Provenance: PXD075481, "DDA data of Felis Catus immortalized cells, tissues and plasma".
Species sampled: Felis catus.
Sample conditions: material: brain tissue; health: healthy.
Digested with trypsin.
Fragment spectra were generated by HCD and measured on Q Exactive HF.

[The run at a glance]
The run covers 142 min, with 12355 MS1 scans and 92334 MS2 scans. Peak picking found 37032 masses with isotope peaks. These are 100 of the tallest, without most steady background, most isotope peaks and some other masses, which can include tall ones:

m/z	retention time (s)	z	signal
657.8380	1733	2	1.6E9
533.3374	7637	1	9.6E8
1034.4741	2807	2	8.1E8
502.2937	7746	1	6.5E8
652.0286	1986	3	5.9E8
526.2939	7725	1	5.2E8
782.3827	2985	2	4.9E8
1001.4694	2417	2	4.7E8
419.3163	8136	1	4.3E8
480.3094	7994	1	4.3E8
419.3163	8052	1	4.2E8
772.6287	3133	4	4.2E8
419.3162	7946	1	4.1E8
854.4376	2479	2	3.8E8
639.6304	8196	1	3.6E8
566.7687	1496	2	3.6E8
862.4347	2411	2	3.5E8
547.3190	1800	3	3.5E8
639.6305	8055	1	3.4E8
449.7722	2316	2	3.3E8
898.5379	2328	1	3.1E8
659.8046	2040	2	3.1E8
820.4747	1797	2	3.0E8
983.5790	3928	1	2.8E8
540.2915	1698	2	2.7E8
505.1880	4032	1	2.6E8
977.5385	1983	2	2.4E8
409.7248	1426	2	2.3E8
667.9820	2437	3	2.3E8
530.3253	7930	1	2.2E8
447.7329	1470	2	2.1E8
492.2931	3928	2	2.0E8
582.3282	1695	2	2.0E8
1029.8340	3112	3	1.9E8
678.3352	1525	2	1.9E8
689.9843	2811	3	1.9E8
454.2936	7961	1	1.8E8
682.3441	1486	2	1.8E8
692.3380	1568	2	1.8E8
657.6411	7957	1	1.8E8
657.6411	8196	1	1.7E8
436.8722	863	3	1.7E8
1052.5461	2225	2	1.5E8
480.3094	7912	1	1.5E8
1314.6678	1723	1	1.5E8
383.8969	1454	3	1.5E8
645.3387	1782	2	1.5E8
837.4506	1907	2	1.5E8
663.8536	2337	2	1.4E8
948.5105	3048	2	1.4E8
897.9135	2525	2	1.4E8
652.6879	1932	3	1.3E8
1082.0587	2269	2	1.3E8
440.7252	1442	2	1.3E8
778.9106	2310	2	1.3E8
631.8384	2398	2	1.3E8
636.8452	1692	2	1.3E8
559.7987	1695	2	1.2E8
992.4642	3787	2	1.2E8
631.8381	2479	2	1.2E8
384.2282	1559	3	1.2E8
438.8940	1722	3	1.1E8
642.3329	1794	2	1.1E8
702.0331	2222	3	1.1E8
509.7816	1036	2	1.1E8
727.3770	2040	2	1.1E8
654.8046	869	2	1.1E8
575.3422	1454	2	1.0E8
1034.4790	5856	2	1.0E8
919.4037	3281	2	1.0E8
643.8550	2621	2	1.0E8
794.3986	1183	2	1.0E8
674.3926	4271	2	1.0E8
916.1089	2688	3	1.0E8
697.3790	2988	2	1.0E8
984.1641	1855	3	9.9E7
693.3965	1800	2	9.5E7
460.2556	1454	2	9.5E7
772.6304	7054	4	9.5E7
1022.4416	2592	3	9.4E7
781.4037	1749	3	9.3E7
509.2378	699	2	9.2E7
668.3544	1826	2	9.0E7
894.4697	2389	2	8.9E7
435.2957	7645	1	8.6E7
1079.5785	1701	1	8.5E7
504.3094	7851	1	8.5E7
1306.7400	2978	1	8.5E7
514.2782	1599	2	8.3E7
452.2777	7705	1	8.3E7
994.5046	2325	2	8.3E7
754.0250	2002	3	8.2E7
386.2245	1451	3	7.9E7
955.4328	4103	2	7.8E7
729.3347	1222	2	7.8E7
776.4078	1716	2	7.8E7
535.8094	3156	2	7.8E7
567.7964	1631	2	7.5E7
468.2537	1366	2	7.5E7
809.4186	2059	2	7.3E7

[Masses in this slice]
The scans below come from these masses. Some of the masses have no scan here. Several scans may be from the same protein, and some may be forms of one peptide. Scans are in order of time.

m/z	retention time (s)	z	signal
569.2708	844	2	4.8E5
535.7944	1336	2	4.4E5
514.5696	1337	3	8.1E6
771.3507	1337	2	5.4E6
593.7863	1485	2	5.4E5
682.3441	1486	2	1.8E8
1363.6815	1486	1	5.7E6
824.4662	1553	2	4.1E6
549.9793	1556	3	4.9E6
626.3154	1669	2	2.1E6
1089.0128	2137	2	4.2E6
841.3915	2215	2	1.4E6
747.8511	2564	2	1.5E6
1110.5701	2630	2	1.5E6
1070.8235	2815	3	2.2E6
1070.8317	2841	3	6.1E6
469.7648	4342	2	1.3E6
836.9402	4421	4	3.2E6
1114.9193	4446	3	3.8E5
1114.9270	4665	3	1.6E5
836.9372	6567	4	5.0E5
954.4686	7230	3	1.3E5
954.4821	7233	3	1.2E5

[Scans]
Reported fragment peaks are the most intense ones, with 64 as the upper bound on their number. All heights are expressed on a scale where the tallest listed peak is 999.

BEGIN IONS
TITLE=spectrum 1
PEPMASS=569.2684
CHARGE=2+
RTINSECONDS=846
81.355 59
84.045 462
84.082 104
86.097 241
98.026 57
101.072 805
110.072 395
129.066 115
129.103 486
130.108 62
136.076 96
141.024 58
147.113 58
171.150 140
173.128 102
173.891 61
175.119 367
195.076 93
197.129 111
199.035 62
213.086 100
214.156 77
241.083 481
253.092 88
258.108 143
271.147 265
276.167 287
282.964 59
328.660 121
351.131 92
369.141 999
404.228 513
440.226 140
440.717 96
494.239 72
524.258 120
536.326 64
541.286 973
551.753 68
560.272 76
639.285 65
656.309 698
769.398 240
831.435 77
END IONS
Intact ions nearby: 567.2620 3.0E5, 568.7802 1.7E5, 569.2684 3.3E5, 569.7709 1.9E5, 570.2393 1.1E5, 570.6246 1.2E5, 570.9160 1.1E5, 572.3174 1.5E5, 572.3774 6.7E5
Peak identities: 369.141 b3; 541.286 y4; 101.072 imm(Q); 656.309 y5; 404.228 y3; 241.083 b2; 84.045 a1; 110.072 imm(H); 175.119 y1; 276.167 y2; 271.147 y4++; 86.097 imm(L/I); 769.398 y6; 258.108 EQ internal; 440.226 y7-H2O++; 328.660 y5++; 524.258 y4-NH3; 213.086 a2; 440.717 y7-NH3++; 351.131 b3-H2O; 253.092 DH internal; 494.239 QIDH internal; 639.285 y5-NH3
Candidate peptides:
1. [Gln->pyro-Glu]-QEQIDHQTR	99%

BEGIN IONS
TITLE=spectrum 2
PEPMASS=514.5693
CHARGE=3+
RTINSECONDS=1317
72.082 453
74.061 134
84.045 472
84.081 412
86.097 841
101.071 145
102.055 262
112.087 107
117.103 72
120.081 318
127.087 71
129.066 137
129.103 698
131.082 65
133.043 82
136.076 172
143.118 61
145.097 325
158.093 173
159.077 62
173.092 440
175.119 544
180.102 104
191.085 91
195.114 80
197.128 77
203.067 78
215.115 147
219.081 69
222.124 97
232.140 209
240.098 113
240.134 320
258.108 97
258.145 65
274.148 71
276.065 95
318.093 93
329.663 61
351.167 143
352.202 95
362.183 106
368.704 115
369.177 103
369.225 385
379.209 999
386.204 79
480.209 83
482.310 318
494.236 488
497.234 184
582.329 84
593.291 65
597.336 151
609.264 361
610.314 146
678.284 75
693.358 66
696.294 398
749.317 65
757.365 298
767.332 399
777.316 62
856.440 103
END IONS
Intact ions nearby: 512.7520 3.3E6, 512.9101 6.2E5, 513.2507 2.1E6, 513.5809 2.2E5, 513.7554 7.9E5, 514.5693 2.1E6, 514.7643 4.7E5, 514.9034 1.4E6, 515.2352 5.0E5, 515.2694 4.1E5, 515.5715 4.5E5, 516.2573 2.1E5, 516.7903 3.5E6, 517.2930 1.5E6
Peak identities: 379.209 y3; 86.097 imm(L/I); 175.119 y1; 494.236 y4; 84.045 imm(E-H2O); 84.081 imm(K-NH3); 767.332 y7; 696.294 y6; 609.264 y5; 240.134 b2-H2O; 120.081 imm(F); 102.055 a1; 232.140 y2; 497.234 b4-H2O; 158.093 y1-NH3; 215.115 y2-NH3; 610.314 b5-H2O; 101.071 imm(Q); 240.098 EQ-H2O internal; 112.087 imm(R-NH3); 362.183 y3-NH3; 369.177 b3-H2O; 258.108 EQ internal; 318.093 SDD internal; 191.085 M[Oxidation]A-CO internal; 386.204 KEQ internal; 203.067 SD internal; 678.284 y6-H2O; 219.081 M[Oxidation]A internal; 749.317 y7-H2O; 258.145 b2; 131.082 AS-CO internal; 159.077 AS internal
Candidate peptides:
1. EKEQLM[Oxidation]ASDDFGR	99%
Probable second peptide in the scan: TAVC[Carbamidomethyl]DIPPR, 2+, precursor 514.76. Ions: 173.092 b2; 369.225 y3; 482.310 y4; 597.336 y5; 757.365 y6; 856.440 y7

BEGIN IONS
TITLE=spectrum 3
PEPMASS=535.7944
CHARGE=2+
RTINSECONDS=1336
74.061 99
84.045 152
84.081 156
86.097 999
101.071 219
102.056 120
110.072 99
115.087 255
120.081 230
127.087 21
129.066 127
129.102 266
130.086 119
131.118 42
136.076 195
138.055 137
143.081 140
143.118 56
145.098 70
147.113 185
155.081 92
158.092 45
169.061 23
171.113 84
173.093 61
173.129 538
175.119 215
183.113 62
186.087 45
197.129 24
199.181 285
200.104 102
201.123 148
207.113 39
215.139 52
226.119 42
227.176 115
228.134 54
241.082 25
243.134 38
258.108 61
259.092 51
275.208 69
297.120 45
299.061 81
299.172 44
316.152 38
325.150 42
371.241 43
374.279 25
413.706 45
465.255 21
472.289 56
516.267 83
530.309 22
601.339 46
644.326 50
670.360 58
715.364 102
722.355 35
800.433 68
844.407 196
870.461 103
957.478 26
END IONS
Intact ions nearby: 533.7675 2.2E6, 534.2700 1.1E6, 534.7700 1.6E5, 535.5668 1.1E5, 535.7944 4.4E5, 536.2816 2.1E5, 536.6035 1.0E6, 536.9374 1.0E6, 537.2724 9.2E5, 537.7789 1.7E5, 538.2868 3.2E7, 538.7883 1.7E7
Peak identities: 86.097 imm(L/I); 199.181 a2; 120.081 imm(F); 101.071 imm(Q); 175.119 y1; 844.407 y7; 84.045 imm(E-H2O); 102.056 imm(E); 227.176 b2; 715.364 y6; 110.072 imm(H); 516.267 y4; 644.326 y5; 413.706 y7-H2O++; 158.092 y1-NH3
Candidate peptides:
1. LLEAQGHFR	99%

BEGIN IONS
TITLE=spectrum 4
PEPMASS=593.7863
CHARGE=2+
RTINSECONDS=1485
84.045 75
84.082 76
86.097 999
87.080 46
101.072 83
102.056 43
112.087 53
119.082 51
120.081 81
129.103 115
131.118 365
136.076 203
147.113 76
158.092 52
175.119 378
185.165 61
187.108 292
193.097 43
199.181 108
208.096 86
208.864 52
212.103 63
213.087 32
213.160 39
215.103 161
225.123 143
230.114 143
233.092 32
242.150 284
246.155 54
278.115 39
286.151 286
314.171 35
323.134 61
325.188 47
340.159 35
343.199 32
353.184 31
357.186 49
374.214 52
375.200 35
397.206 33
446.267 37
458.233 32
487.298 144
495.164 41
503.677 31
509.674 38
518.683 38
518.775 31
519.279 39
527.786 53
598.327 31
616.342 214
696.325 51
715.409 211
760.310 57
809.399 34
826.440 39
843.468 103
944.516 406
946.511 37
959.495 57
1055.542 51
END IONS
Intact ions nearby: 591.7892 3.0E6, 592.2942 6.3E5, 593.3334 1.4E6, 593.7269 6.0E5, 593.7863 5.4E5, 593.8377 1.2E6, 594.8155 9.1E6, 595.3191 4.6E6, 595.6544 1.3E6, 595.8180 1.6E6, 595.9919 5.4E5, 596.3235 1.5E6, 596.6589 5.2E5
Peak identities: 86.097 imm(L/I); 187.108 a2; 136.076 imm(Y); 215.103 b2; 129.103 y1-H2O; 147.113 y1; 84.082 imm(K-NH3); 84.045 imm(E-H2O); 696.325 y6-CH4SO; 102.056 imm(E); 314.171 b3; 809.399 y7-CH4SO; 397.206 y3
Candidate peptides:
1. DVVLSM[Oxidation]EYSK	98%

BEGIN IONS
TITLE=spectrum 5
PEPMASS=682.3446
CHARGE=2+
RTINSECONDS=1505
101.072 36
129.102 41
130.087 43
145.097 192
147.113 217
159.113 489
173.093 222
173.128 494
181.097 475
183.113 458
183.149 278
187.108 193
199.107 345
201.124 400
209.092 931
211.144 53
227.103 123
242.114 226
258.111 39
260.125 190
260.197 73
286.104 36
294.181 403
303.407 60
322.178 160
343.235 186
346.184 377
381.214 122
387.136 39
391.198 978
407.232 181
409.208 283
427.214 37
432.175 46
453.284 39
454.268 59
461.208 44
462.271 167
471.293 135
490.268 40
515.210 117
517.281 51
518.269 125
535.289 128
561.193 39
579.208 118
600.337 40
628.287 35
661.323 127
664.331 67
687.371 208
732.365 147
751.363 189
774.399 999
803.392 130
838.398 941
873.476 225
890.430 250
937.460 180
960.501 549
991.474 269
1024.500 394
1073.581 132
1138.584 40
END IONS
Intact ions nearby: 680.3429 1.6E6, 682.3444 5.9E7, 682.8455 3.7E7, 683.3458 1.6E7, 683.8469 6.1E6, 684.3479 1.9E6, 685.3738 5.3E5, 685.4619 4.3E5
Peak identities: 774.399 y7-CH4SO; 838.398 y7; 209.092 b2-H2O; 960.501 y9-CH4SO; 1024.500 y9; 199.107 a2; 409.208 b4-H2O; 147.113 y1; 687.371 y6-CH4SO; 751.363 y6; 343.235 y3-CH4SO; 407.232 y3; 937.460 y8; 322.178 b3-H2O; 471.293 y4-CH4SO; 1073.581 y10-CH4SO; 535.289 y4; 518.269 y4-NH3; 227.103 b2; 260.197 y2; 664.331 y5; 517.281 y4-H2O; 432.175 SSEQ internal; 130.087 y1-NH3; 129.102 y1-H2O; 600.337 y5-CH4SO; 427.214 b4; 101.072 imm(Q)
Candidate peptides:
1. EPISVSSEQM[Oxidation]LK	90%

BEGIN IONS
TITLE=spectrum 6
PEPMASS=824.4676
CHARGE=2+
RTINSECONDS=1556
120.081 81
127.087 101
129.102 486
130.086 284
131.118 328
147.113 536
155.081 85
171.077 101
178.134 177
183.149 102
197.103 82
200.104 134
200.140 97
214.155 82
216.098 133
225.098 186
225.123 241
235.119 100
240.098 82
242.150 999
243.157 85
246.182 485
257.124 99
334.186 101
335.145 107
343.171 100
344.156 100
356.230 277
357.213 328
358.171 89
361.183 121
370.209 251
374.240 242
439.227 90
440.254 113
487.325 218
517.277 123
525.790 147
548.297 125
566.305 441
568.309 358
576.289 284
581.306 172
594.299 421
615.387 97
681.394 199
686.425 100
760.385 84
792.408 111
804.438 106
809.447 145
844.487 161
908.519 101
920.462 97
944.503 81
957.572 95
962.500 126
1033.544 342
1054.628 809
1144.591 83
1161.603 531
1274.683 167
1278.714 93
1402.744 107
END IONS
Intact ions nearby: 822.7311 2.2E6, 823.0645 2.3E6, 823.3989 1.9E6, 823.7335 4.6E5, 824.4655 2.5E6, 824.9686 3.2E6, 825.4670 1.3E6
Peak identities: 242.150 b2; 1054.628 y10; 147.113 y1; 1161.603 b11; 129.102 y1-H2O; 246.182 y2; 566.305 a5; 594.299 b5; 568.309 PLSAAQ internal; 1033.544 b10; 357.213 y3-NH3; 130.086 y1-NH3; 576.289 b5-H2O; 356.230 y3-H2O; 370.209 b3; 374.240 y3; 225.123 b2-NH3; 487.325 y4; 225.098 SH internal; 581.306 b11++; 1274.683 b12; 844.487 y8; 200.104 AQ internal; 216.098 QS internal; 962.500 b9; 517.277 b10++; 440.254 PLSAA internal; 1402.744 b13; 804.438 b7; 686.425 y6; 235.119 HP internal; 344.156 QQS internal; 257.124 QQ internal; 615.387 y5; 957.572 y9; 1278.714 y12; 439.227 b4-H2O; 358.171 SAAQ internal; 214.155 a2; 197.103 SH-CO internal; 944.503 b9-H2O
Candidate peptides:
1. LQQSHPLSAAQIQVK	99%

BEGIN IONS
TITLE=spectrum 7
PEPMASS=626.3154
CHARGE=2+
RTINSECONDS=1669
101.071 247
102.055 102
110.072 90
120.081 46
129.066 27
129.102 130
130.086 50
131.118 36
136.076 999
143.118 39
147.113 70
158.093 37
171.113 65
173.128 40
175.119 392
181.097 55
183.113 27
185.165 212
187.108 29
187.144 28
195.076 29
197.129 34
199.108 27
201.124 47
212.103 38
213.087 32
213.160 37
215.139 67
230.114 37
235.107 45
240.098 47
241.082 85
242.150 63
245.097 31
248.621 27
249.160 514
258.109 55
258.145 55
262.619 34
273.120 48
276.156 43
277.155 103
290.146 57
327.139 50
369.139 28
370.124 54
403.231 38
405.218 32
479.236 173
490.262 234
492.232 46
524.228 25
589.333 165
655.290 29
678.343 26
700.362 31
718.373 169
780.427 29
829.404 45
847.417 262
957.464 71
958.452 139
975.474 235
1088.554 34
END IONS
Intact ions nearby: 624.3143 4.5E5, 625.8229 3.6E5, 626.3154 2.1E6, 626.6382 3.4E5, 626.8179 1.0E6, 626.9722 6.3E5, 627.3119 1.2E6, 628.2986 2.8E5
Peak identities: 136.076 imm(Y); 249.160 a2; 175.119 y1; 847.417 y7; 101.071 imm(Q); 975.474 y8; 490.262 y4; 479.236 y8-H2O++; 718.373 y6; 589.333 y5; 958.452 y8-NH3; 277.155 b2; 102.055 imm(E); 957.464 y8-H2O; 242.150 LQ internal; 290.146 y2; 258.109 QE internal; 273.120 y2-NH3; 201.124 SI internal; 240.098 QE-H2O internal; 829.404 y7-H2O; 173.128 SI-CO internal; 403.231 y3; 158.093 y1-NH3; 230.114 QE-CO internal; 1088.554 y9; 700.362 y6-H2O; 187.108 VS internal; 183.113 SI-H2O internal
Candidate peptides:
1. YLQEEVSIDR	99%

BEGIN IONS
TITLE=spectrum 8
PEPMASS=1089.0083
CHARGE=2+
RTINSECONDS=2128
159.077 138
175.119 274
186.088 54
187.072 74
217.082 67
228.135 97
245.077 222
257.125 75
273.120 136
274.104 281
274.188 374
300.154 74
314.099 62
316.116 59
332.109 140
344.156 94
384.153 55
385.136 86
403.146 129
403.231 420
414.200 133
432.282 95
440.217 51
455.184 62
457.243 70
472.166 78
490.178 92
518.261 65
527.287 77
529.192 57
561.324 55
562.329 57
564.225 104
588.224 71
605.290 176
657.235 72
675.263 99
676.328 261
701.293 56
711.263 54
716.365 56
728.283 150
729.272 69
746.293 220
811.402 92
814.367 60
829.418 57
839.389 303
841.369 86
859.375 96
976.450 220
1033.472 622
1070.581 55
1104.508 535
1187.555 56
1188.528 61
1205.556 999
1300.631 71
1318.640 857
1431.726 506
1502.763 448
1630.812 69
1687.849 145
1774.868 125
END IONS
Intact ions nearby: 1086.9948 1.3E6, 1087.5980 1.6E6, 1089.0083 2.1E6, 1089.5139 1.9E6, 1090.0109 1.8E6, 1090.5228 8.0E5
Peak identities: 1205.556 y11; 1318.640 y12; 1033.472 y9; 1104.508 y10; 1431.726 y13; 1502.763 y14; 403.231 y3; 274.188 y2; 839.389 y7; 274.104 b3; 175.119 y1; 676.328 y6; 245.077 DE internal; 746.293 b8; 976.450 y8; 605.290 y5; 728.283 b8-H2O; 1687.849 y16; 332.109 DES internal; 159.077 b2; 273.120 SGQ internal; 403.146 b4; 1774.868 y17; 675.263 b7; 859.375 b9; 344.156 SGQA internal; 490.178 b5; 385.136 b4-H2O; 841.369 b9-H2O; 472.166 b5-H2O; 257.125 GQA internal; 187.072 AD internal; 1300.631 y12-H2O; 729.272 b8-NH3; 1630.812 y15; 217.082 ES internal; 518.261 y4; 314.099 DES-H2O internal; 1188.528 y11-NH3; 316.116 ADE internal; 529.192 b6-H2O; 716.365 y13++; 1187.555 y11-H2O; 186.088 GQ internal
Candidate peptides:
1. SADESGQALLTAGHYASDEVR	99%

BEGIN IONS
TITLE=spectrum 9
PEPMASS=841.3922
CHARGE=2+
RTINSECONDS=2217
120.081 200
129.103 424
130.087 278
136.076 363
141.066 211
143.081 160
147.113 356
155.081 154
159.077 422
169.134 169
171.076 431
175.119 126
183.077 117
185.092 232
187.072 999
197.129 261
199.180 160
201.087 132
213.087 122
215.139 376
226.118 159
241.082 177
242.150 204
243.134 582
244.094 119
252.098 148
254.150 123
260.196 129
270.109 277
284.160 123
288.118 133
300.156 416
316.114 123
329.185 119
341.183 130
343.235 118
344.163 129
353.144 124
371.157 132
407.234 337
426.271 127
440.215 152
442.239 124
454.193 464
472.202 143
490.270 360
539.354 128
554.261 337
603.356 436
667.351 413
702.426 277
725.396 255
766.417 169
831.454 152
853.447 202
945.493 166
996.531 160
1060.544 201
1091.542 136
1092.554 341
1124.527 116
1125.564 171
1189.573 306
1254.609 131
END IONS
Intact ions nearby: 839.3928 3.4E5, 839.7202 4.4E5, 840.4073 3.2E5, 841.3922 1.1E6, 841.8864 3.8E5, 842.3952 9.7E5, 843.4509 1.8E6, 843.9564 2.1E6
Peak identities: 187.072 b2; 603.356 y5-CH4SO; 129.103 y1-H2O; 159.077 a2; 300.156 b3; 667.351 y5; 490.270 y4-CH4SO; 147.113 y1; 407.234 y3; 554.261 y4; 1189.573 y10-CH4SO; 130.087 y1-NH3; 702.426 y6-CH4SO; 766.417 y6; 260.196 y2; 343.235 y3-CH4SO; 1124.527 y9
Candidate peptides:
1. GELEEDNEVLM[Oxidation]M[Oxidation]IK	99%

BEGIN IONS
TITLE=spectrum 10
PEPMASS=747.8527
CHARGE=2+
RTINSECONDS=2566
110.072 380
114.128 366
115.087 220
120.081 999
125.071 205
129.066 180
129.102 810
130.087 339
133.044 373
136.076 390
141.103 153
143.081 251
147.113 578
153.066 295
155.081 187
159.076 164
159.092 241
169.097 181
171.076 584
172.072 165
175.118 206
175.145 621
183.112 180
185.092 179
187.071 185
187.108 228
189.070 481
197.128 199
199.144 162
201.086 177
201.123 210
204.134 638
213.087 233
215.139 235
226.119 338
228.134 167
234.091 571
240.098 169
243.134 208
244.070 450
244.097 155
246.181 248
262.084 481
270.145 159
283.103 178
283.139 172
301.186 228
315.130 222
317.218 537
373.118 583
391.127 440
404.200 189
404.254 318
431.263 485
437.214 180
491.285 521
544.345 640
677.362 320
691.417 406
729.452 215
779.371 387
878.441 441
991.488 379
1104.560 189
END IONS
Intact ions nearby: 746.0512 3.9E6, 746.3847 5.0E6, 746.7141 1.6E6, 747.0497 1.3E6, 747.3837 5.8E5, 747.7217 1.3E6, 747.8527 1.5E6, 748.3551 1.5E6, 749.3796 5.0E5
Peak identities: 129.102 y1-H2O; 204.134 y2; 373.118 b3-H2O; 147.113 y1; 234.091 a2; 317.218 y3; 491.285 y5; 262.084 b2; 244.070 b2-H2O; 391.127 b3; 991.488 y9; 133.044 a1; 130.087 y1-NH3; 677.362 y6; 404.254 y4; 159.092 imm(W); 187.108 y2-NH3; 315.130 DQA internal; 1104.560 y10
Candidate peptides:
1. C[Carbamidomethyl]TELDQAWSSLGK	99%

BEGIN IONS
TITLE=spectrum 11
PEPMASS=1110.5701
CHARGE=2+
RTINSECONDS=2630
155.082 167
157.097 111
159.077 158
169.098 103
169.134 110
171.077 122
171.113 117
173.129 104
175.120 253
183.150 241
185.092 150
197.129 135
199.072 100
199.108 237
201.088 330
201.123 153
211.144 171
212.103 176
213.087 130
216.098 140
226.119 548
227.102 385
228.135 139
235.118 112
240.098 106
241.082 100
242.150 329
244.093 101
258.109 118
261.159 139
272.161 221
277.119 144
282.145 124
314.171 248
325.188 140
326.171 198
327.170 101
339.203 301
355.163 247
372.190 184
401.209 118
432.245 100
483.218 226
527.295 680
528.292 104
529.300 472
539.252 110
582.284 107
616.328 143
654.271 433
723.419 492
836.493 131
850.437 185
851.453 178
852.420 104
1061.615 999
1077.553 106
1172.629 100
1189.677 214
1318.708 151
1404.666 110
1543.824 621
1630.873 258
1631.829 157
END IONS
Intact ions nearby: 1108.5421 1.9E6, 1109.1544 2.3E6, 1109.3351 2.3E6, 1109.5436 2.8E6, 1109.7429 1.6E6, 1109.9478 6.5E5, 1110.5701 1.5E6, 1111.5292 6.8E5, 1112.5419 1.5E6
Peak identities: 1061.615 y11; 527.295 y5; 1543.824 y15; 226.119 PGA internal; 723.419 y7; 201.088 b2; 242.150 GAL internal; 339.203 PGAL internal; 1630.873 y16; 175.120 y1; 314.171 b3; 355.163 PQE internal; 483.218 PQEQ internal; 1189.677 y12; 1318.708 y13; 836.493 y8; 1172.629 y12-NH3
Candidate peptides:
1. AELFESPQEQPGALPVPGPTR	99%

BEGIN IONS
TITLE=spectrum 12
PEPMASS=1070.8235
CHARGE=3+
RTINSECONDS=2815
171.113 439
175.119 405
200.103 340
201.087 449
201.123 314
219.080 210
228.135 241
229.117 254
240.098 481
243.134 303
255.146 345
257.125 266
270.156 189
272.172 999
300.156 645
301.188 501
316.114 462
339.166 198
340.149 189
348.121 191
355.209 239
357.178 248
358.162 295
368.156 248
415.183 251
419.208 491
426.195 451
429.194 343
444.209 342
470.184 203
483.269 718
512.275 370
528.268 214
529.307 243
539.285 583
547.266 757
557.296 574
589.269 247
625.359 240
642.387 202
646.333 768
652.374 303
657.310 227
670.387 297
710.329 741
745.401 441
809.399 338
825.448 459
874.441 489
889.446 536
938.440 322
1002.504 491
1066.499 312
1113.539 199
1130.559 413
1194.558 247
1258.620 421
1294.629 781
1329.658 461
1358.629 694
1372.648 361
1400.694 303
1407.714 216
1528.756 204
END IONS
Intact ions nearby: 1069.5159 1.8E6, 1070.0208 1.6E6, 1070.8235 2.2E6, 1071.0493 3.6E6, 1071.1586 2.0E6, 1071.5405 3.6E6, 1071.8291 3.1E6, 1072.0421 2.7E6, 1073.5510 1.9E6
Peak identities: 272.172 y2; 646.333 y6-CH4SO; 547.266 y5; 710.329 y6; 483.269 y5-CH4SO; 300.156 b3; 419.208 y3; 1002.504 y9-CH4SO; 874.441 y8-CH4SO; 316.114 AED internal; 1329.658 y12-CH4SO; 745.401 y7-CH4SO; 171.113 b2; 1258.620 y11-CH4SO; 1130.559 y10-CH4SO; 175.119 y1; 255.146 y2-NH3; 809.399 y7; 938.440 y8; 1066.499 y9; 1400.694 y13-CH4SO; 358.162 EDL internal; 415.183 b4; 357.178 EVQ internal; 589.269 y10-NH3++; 1194.558 y10; 355.209 y3-CH4SO; 657.310 b6; 528.268 b5; 1528.756 y14-CH4SO; 339.166 EVQ-H2O internal; 348.121 M[Oxidation]AE internal; 340.149 EDL-H2O internal
Candidate peptides:
1. VAEDLESEGLM[Oxidation]AEEVQAAQQQEVYGAM[Oxidation]PR	99%
Probable second peptide in the scan: SGLGELILPENEPGSSIM[Oxidation]PGK, 2+, precursor 1071.04. Ions: 301.188 y3; 444.209 b5; 557.296 b6; 889.446 y9; 1358.629 y13

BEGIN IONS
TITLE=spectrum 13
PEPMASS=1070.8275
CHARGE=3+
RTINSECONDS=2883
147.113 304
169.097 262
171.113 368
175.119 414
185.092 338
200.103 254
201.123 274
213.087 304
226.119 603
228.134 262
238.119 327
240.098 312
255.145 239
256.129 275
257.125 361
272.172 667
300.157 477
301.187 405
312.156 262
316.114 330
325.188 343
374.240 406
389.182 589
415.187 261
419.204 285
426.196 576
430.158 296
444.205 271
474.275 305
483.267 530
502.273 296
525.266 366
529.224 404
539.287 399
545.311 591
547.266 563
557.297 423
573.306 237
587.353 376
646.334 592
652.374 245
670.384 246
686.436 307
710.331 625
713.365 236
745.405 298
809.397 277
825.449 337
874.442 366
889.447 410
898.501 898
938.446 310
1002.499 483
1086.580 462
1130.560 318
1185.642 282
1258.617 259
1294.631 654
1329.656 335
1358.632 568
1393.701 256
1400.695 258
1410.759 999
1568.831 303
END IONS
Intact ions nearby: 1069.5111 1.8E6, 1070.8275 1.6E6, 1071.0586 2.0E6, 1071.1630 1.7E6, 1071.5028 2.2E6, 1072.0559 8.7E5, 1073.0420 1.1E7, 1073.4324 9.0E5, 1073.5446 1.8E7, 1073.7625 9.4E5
Same precursor as scan 12. Recurring here: that scan's b4, y1, y2, y3, y5, y6, y7 and y8.
Peak identities: 272.172 y2; 710.331 y6; 646.334 y6-CH4SO; 547.266 y5; 483.267 y5-CH4SO; 1002.499 y9-CH4SO; 300.157 b3; 175.119 y1; 171.113 b2; 874.442 y8-CH4SO; 1329.656 y12-CH4SO; 1130.560 y10-CH4SO; 938.446 y8; 745.405 y7-CH4SO; 419.204 y3; 809.397 y7; 415.187 b4; 1258.617 y11-CH4SO; 1400.695 y13-CH4SO; 255.145 y2-NH3
Candidate peptides:
1. VAEDLESEGLM[Oxidation]AEEVQAAQQQEVYGAM[Oxidation]PR	90%
Probable second peptide in the scan: APSFGISAPQVSTPDVNVNLK, 2+, precursor 1071.06. Ions: 147.113 y1; 169.097 b2; 256.129 b3; 374.240 y3; 573.306 b6; 587.353 y5; 898.501 y8; 1086.580 y10; 1185.642 y11; 1410.759 y13; 1568.831 y15

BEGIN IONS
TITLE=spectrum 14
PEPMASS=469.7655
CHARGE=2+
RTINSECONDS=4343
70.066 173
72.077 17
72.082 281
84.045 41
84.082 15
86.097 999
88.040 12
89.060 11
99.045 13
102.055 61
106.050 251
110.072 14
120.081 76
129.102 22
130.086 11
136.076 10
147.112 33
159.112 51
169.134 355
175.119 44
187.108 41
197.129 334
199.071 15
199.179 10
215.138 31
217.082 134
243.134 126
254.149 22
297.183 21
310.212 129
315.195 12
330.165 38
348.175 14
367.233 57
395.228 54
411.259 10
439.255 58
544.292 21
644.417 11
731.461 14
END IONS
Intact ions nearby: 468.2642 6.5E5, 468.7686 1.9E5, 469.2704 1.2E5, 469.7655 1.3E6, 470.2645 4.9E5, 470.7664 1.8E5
Peak identities: -
Candidate peptides: no confident match

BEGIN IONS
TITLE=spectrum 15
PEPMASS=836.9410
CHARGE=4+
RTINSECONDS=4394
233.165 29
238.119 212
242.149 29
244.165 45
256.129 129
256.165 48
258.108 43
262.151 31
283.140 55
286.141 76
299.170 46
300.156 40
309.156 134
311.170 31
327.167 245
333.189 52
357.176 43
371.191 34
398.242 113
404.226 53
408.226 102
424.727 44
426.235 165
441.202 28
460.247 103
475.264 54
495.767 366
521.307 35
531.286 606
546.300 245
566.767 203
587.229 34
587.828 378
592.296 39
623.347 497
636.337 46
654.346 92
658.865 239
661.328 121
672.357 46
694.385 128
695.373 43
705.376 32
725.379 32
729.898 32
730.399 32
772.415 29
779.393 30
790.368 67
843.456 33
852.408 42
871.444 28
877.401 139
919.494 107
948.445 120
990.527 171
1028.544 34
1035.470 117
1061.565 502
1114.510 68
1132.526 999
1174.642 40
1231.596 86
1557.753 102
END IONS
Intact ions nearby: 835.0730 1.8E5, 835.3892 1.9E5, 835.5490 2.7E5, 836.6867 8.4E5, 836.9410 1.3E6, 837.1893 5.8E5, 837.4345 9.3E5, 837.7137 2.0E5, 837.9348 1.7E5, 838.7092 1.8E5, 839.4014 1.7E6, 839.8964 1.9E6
Peak identities: 1132.526 y12; 1061.565 b12; 327.167 PGTA internal; 546.300 y6; 238.119 PGT-H2O internal; 566.767 y12++; 990.527 b11; 426.235 PGTAV internal; 877.401 y9; 256.129 PGT internal; 661.328 y7; 948.445 y10; 1035.470 y11; 919.494 b10; 1557.753 y17; 408.226 PPAAA internal; 654.346 b7; 1231.596 y13; 286.141 VGE internal; 1114.510 y12-H2O; 790.368 y8; 475.264 y5; 404.226 y4; 333.189 y3; 256.165 AAL internal; 636.337 b7-H2O; 258.108 DAA internal; 357.176 AAVD internal; 1174.642 b13; 521.307 PPAAAL internal; 587.229 PSASED internal; 311.170 PGVG internal; 262.151 y2; 242.149 AAV internal
Candidate peptides:
1. LPGVGETPPAAALAAAAVDLPGTAVPSASEDAAAASR picked at isotope +2	99%

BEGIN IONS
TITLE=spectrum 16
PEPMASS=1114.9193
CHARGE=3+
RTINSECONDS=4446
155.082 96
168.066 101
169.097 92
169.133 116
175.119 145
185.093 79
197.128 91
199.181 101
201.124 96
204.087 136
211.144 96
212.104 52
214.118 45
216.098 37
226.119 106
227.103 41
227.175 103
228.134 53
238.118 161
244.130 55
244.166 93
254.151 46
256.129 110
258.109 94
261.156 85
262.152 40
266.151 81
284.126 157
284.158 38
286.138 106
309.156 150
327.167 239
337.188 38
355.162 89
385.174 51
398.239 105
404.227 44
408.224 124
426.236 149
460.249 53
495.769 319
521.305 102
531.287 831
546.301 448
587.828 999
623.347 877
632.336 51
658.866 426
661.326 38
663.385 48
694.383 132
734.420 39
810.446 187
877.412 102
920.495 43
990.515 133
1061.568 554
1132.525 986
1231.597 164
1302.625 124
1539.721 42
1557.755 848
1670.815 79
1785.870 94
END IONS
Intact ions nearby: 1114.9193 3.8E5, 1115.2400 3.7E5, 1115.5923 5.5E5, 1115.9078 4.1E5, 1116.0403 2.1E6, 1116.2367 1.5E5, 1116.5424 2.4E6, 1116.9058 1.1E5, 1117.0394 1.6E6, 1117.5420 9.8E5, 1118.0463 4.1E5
Peak identities: 1132.525 y12; 1557.755 y17; 1061.568 b12; 546.301 y6; 327.167 PGTA internal; 1231.597 y13; 238.118 PGT-H2O internal; 426.236 PGTAV internal; 175.119 y1; 990.515 b11; 408.224 PPAAA internal; 1302.625 y14; 256.129 PGT internal; 286.138 VGE internal; 877.412 y9; 521.305 PPAAAL internal; 211.144 b2; 1785.870 y19; 258.109 DAA internal; 266.151 PPA internal; 1670.815 y18; 385.174 GETP internal; 254.151 PGV internal; 214.118 GVG internal; 404.227 y4; 1539.721 y17-H2O; 262.152 y2; 661.326 y7; 337.188 PPAA internal
Candidate peptides:
1. LPGVGETPPAAALAAAAVDLPGTAVPSASEDAAAASR	90%

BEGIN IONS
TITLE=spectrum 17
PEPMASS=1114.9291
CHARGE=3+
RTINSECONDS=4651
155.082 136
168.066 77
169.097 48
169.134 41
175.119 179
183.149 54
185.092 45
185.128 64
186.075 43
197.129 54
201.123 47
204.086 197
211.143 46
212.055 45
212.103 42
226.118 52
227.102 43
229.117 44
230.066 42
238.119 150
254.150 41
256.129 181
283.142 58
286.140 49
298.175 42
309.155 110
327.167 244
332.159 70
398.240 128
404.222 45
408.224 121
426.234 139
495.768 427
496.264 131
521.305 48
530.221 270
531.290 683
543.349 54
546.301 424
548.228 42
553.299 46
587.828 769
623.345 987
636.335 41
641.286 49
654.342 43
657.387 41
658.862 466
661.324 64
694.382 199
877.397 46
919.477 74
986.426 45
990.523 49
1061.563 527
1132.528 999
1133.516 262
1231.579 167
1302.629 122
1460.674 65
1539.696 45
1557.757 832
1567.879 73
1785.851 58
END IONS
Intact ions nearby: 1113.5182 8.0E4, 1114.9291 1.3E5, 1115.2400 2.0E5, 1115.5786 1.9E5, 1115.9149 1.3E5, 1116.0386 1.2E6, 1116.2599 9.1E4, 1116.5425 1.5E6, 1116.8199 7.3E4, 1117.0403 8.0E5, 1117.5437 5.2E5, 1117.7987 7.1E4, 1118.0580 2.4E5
The same precursor as scan 16, but 3 min later. The peaks in common include scan 16's y6, y7, y9, y12, y13, y14, y17 and y19.
Peak identities: 1132.528 y12; 1557.757 y17; 1061.563 b12; 546.301 y6; 327.167 PGTA internal; 256.129 PGT internal; 175.119 y1; 1231.579 y13; 238.119 PGT-H2O internal; 426.234 PGTAV internal; 1302.629 y14; 408.224 PPAAA internal; 919.477 b10; 1460.674 y16; 661.324 y7; 1785.851 y19; 183.149 a2; 990.523 b11; 286.140 VGE internal; 521.305 PPAAAL internal; 553.299 b6; 211.143 b2; 877.397 y9; 404.222 y4; 654.342 b7; 254.150 PGV internal; 636.335 b7-H2O
Candidate peptides:
1. LPGVGETPPAAALAAAAVDLPGTAVPSASEDAAAASR	90%

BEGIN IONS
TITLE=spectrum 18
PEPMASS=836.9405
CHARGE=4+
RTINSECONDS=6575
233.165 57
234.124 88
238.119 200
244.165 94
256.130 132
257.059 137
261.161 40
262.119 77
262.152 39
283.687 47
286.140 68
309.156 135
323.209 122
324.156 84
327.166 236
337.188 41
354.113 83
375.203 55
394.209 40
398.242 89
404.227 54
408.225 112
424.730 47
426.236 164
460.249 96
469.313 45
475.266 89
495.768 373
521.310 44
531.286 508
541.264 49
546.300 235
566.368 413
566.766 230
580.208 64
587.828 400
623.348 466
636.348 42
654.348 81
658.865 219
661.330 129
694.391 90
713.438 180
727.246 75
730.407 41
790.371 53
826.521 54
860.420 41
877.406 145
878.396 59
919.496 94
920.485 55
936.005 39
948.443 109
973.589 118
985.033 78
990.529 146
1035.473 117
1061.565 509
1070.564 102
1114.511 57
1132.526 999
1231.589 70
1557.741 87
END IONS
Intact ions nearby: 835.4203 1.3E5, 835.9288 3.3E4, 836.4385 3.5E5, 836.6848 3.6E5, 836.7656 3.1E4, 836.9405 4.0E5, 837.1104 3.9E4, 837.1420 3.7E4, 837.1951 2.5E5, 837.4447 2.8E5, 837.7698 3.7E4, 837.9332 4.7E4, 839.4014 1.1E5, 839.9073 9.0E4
Peak identities: 1132.526 y12; 1061.565 b12; 327.166 PGTA internal; 546.300 y6; 566.766 y12++; 238.119 PGT-H2O internal; 426.236 PGTAV internal; 990.529 b11; 877.406 y9; 256.130 PGT internal; 661.330 y7; 1035.473 y11; 408.225 PPAAA internal; 948.443 y10; 919.496 b10; 475.266 y5; 1557.741 y17; 654.348 b7; 1231.589 y13; 286.140 VGE internal; 1114.511 y12-H2O; 404.227 y4; 790.371 y8; 541.264 PGVGET internal; 521.310 PPAAAL internal; 337.188 PPAA internal; 262.152 y2
Candidate peptides:
1. LPGVGETPPAAALAAAAVDLPGTAVPSASEDAAAASR picked at isotope +2	90%

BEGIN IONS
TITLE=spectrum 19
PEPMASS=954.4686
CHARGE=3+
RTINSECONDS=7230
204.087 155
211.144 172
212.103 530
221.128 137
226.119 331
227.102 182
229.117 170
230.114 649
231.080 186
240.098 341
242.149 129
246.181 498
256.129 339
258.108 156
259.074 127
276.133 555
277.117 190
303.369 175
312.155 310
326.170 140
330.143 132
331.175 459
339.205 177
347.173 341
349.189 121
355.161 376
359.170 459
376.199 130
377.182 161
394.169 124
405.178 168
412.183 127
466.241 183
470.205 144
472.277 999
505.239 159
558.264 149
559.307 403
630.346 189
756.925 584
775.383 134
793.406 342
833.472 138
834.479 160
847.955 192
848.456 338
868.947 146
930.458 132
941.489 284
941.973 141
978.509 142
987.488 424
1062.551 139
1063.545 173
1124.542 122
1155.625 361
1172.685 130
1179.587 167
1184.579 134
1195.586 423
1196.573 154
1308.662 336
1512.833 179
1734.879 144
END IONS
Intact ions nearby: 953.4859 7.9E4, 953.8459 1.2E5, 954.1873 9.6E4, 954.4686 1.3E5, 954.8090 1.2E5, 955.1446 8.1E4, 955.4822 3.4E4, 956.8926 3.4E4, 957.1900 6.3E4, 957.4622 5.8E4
Peak identities: 472.277 y4; 230.114 b3; 212.103 b3-H2O; 246.181 y2; 359.170 b4-H2O; 987.488 y9; 1195.586 y11; 559.307 y5; 793.406 y7; 347.173 FQA internal; 256.129 ASP internal; 1308.662 y12; 941.489 y17++; 630.346 y6; 405.178 FEQ internal; 377.182 b4; 505.239 b5; 558.264 b6-H2O; 1734.879 y16; 326.170 PEV internal; 930.458 y8; 1124.542 y10; 349.189 a4
Candidate peptides:
1. AGTFQAFEQFGQQLLAHGHYASPEVK	99%

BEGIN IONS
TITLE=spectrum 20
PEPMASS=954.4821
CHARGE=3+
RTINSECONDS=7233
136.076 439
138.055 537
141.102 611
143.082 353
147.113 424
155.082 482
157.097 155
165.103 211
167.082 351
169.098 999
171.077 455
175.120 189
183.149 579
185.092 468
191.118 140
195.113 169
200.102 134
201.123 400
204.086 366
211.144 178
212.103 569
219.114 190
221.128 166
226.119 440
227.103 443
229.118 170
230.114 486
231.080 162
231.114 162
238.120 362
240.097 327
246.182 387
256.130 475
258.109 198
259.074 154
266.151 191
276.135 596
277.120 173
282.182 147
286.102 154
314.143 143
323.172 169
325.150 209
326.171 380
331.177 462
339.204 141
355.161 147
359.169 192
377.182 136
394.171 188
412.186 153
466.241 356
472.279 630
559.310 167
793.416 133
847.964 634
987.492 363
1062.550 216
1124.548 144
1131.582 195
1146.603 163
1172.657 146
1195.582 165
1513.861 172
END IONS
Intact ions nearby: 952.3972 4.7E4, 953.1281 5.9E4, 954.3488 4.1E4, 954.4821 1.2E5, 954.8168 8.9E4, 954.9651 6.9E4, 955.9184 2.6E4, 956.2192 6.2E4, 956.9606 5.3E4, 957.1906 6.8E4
Same precursor as scan 19 and at about the same time. The peaks in common include that scan's b4, y2, y4, y5, y7, y9, y10 and y11.
Peak identities: 472.279 y4; 212.103 b3-H2O; 230.114 b3; 256.130 ASP internal; 136.076 imm(Y); 147.113 y1; 246.182 y2; 326.171 PEV internal; 987.492 y9; 238.120 ASP-H2O internal; 359.169 b4-H2O; 559.310 y5; 1195.582 y11; 1124.548 y10; 377.182 b4; 793.416 y7
Candidate peptides:
1. AGTFQAFEQFGQQLLAHGHYASPEVK	90%

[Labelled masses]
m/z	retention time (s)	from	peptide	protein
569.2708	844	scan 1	[Gln->pyro-Glu]-QEQIDHQTR	SPTAN1
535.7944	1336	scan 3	LLEAQGHFR	SPTAN1
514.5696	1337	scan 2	EKEQLM[Oxidation]ASDDFGR	SPTAN1
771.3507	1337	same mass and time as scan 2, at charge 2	EKEQLM[Oxidation]ASDDFGR	SPTAN1
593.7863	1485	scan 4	DVVLSM[Oxidation]EYSK	SLC12A2
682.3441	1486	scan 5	EPISVSSEQM[Oxidation]LK	-
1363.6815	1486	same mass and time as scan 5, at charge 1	EPISVSSEQM[Oxidation]LK	-
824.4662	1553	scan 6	LQQSHPLSAAQIQVK	SPTAN1
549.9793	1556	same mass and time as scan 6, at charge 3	LQQSHPLSAAQIQVK	SPTAN1
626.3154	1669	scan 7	YLQEEVSIDR	SEPTIN9
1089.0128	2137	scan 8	SADESGQALLTAGHYASDEVR	SPTAN1
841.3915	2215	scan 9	GELEEDNEVLM[Oxidation]M[Oxidation]IK	CUTA
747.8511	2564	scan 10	C[Carbamidomethyl]TELDQAWSSLGK	SPTAN1
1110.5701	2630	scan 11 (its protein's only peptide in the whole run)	AELFESPQEQPGALPVPGPTR	DENND4B (rests on one peptide)
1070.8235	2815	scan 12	VAEDLESEGLM[Oxidation]AEEVQAAQQQEVYGAM[Oxidation]PR	SPTAN1
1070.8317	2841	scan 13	VAEDLESEGLM[Oxidation]AEEVQAAQQQEVYGAM[Oxidation]PR	SPTAN1
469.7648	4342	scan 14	unlabelled	-
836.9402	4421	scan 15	LPGVGETPPAAALAAAAVDLPGTAVPSASEDAAAASR picked at isotope +2	SLC12A2
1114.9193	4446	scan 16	LPGVGETPPAAALAAAAVDLPGTAVPSASEDAAAASR	SLC12A2
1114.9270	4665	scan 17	LPGVGETPPAAALAAAAVDLPGTAVPSASEDAAAASR	SLC12A2
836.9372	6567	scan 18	LPGVGETPPAAALAAAAVDLPGTAVPSASEDAAAASR picked at isotope +2	SLC12A2
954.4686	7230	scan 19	AGTFQAFEQFGQQLLAHGHYASPEVK	SPTAN1
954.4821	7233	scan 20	AGTFQAFEQFGQQLLAHGHYASPEVK	SPTAN1

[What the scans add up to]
- Scans 1, 2, 3, 6, 8, 10, 12, 13, 19 and 20: 8 peptides of Spectrin alpha, non-erythrocytic 1 (SPTAN1, A0ABI8AFI9). These scans cover residues 273-285, 321-335, 419-439, 1046-1054, 1153-1181, 1314-1326, 1392-1417 and 2084-2092 of its 2498 residues.
- Scans 4, 15, 16, 17 and 18: 2 peptides of Solute carrier family 12 member 2 (SLC12A2, A0ABI7YV03). These scans cover residues 15-51 and 941-950 of its 1204 residues.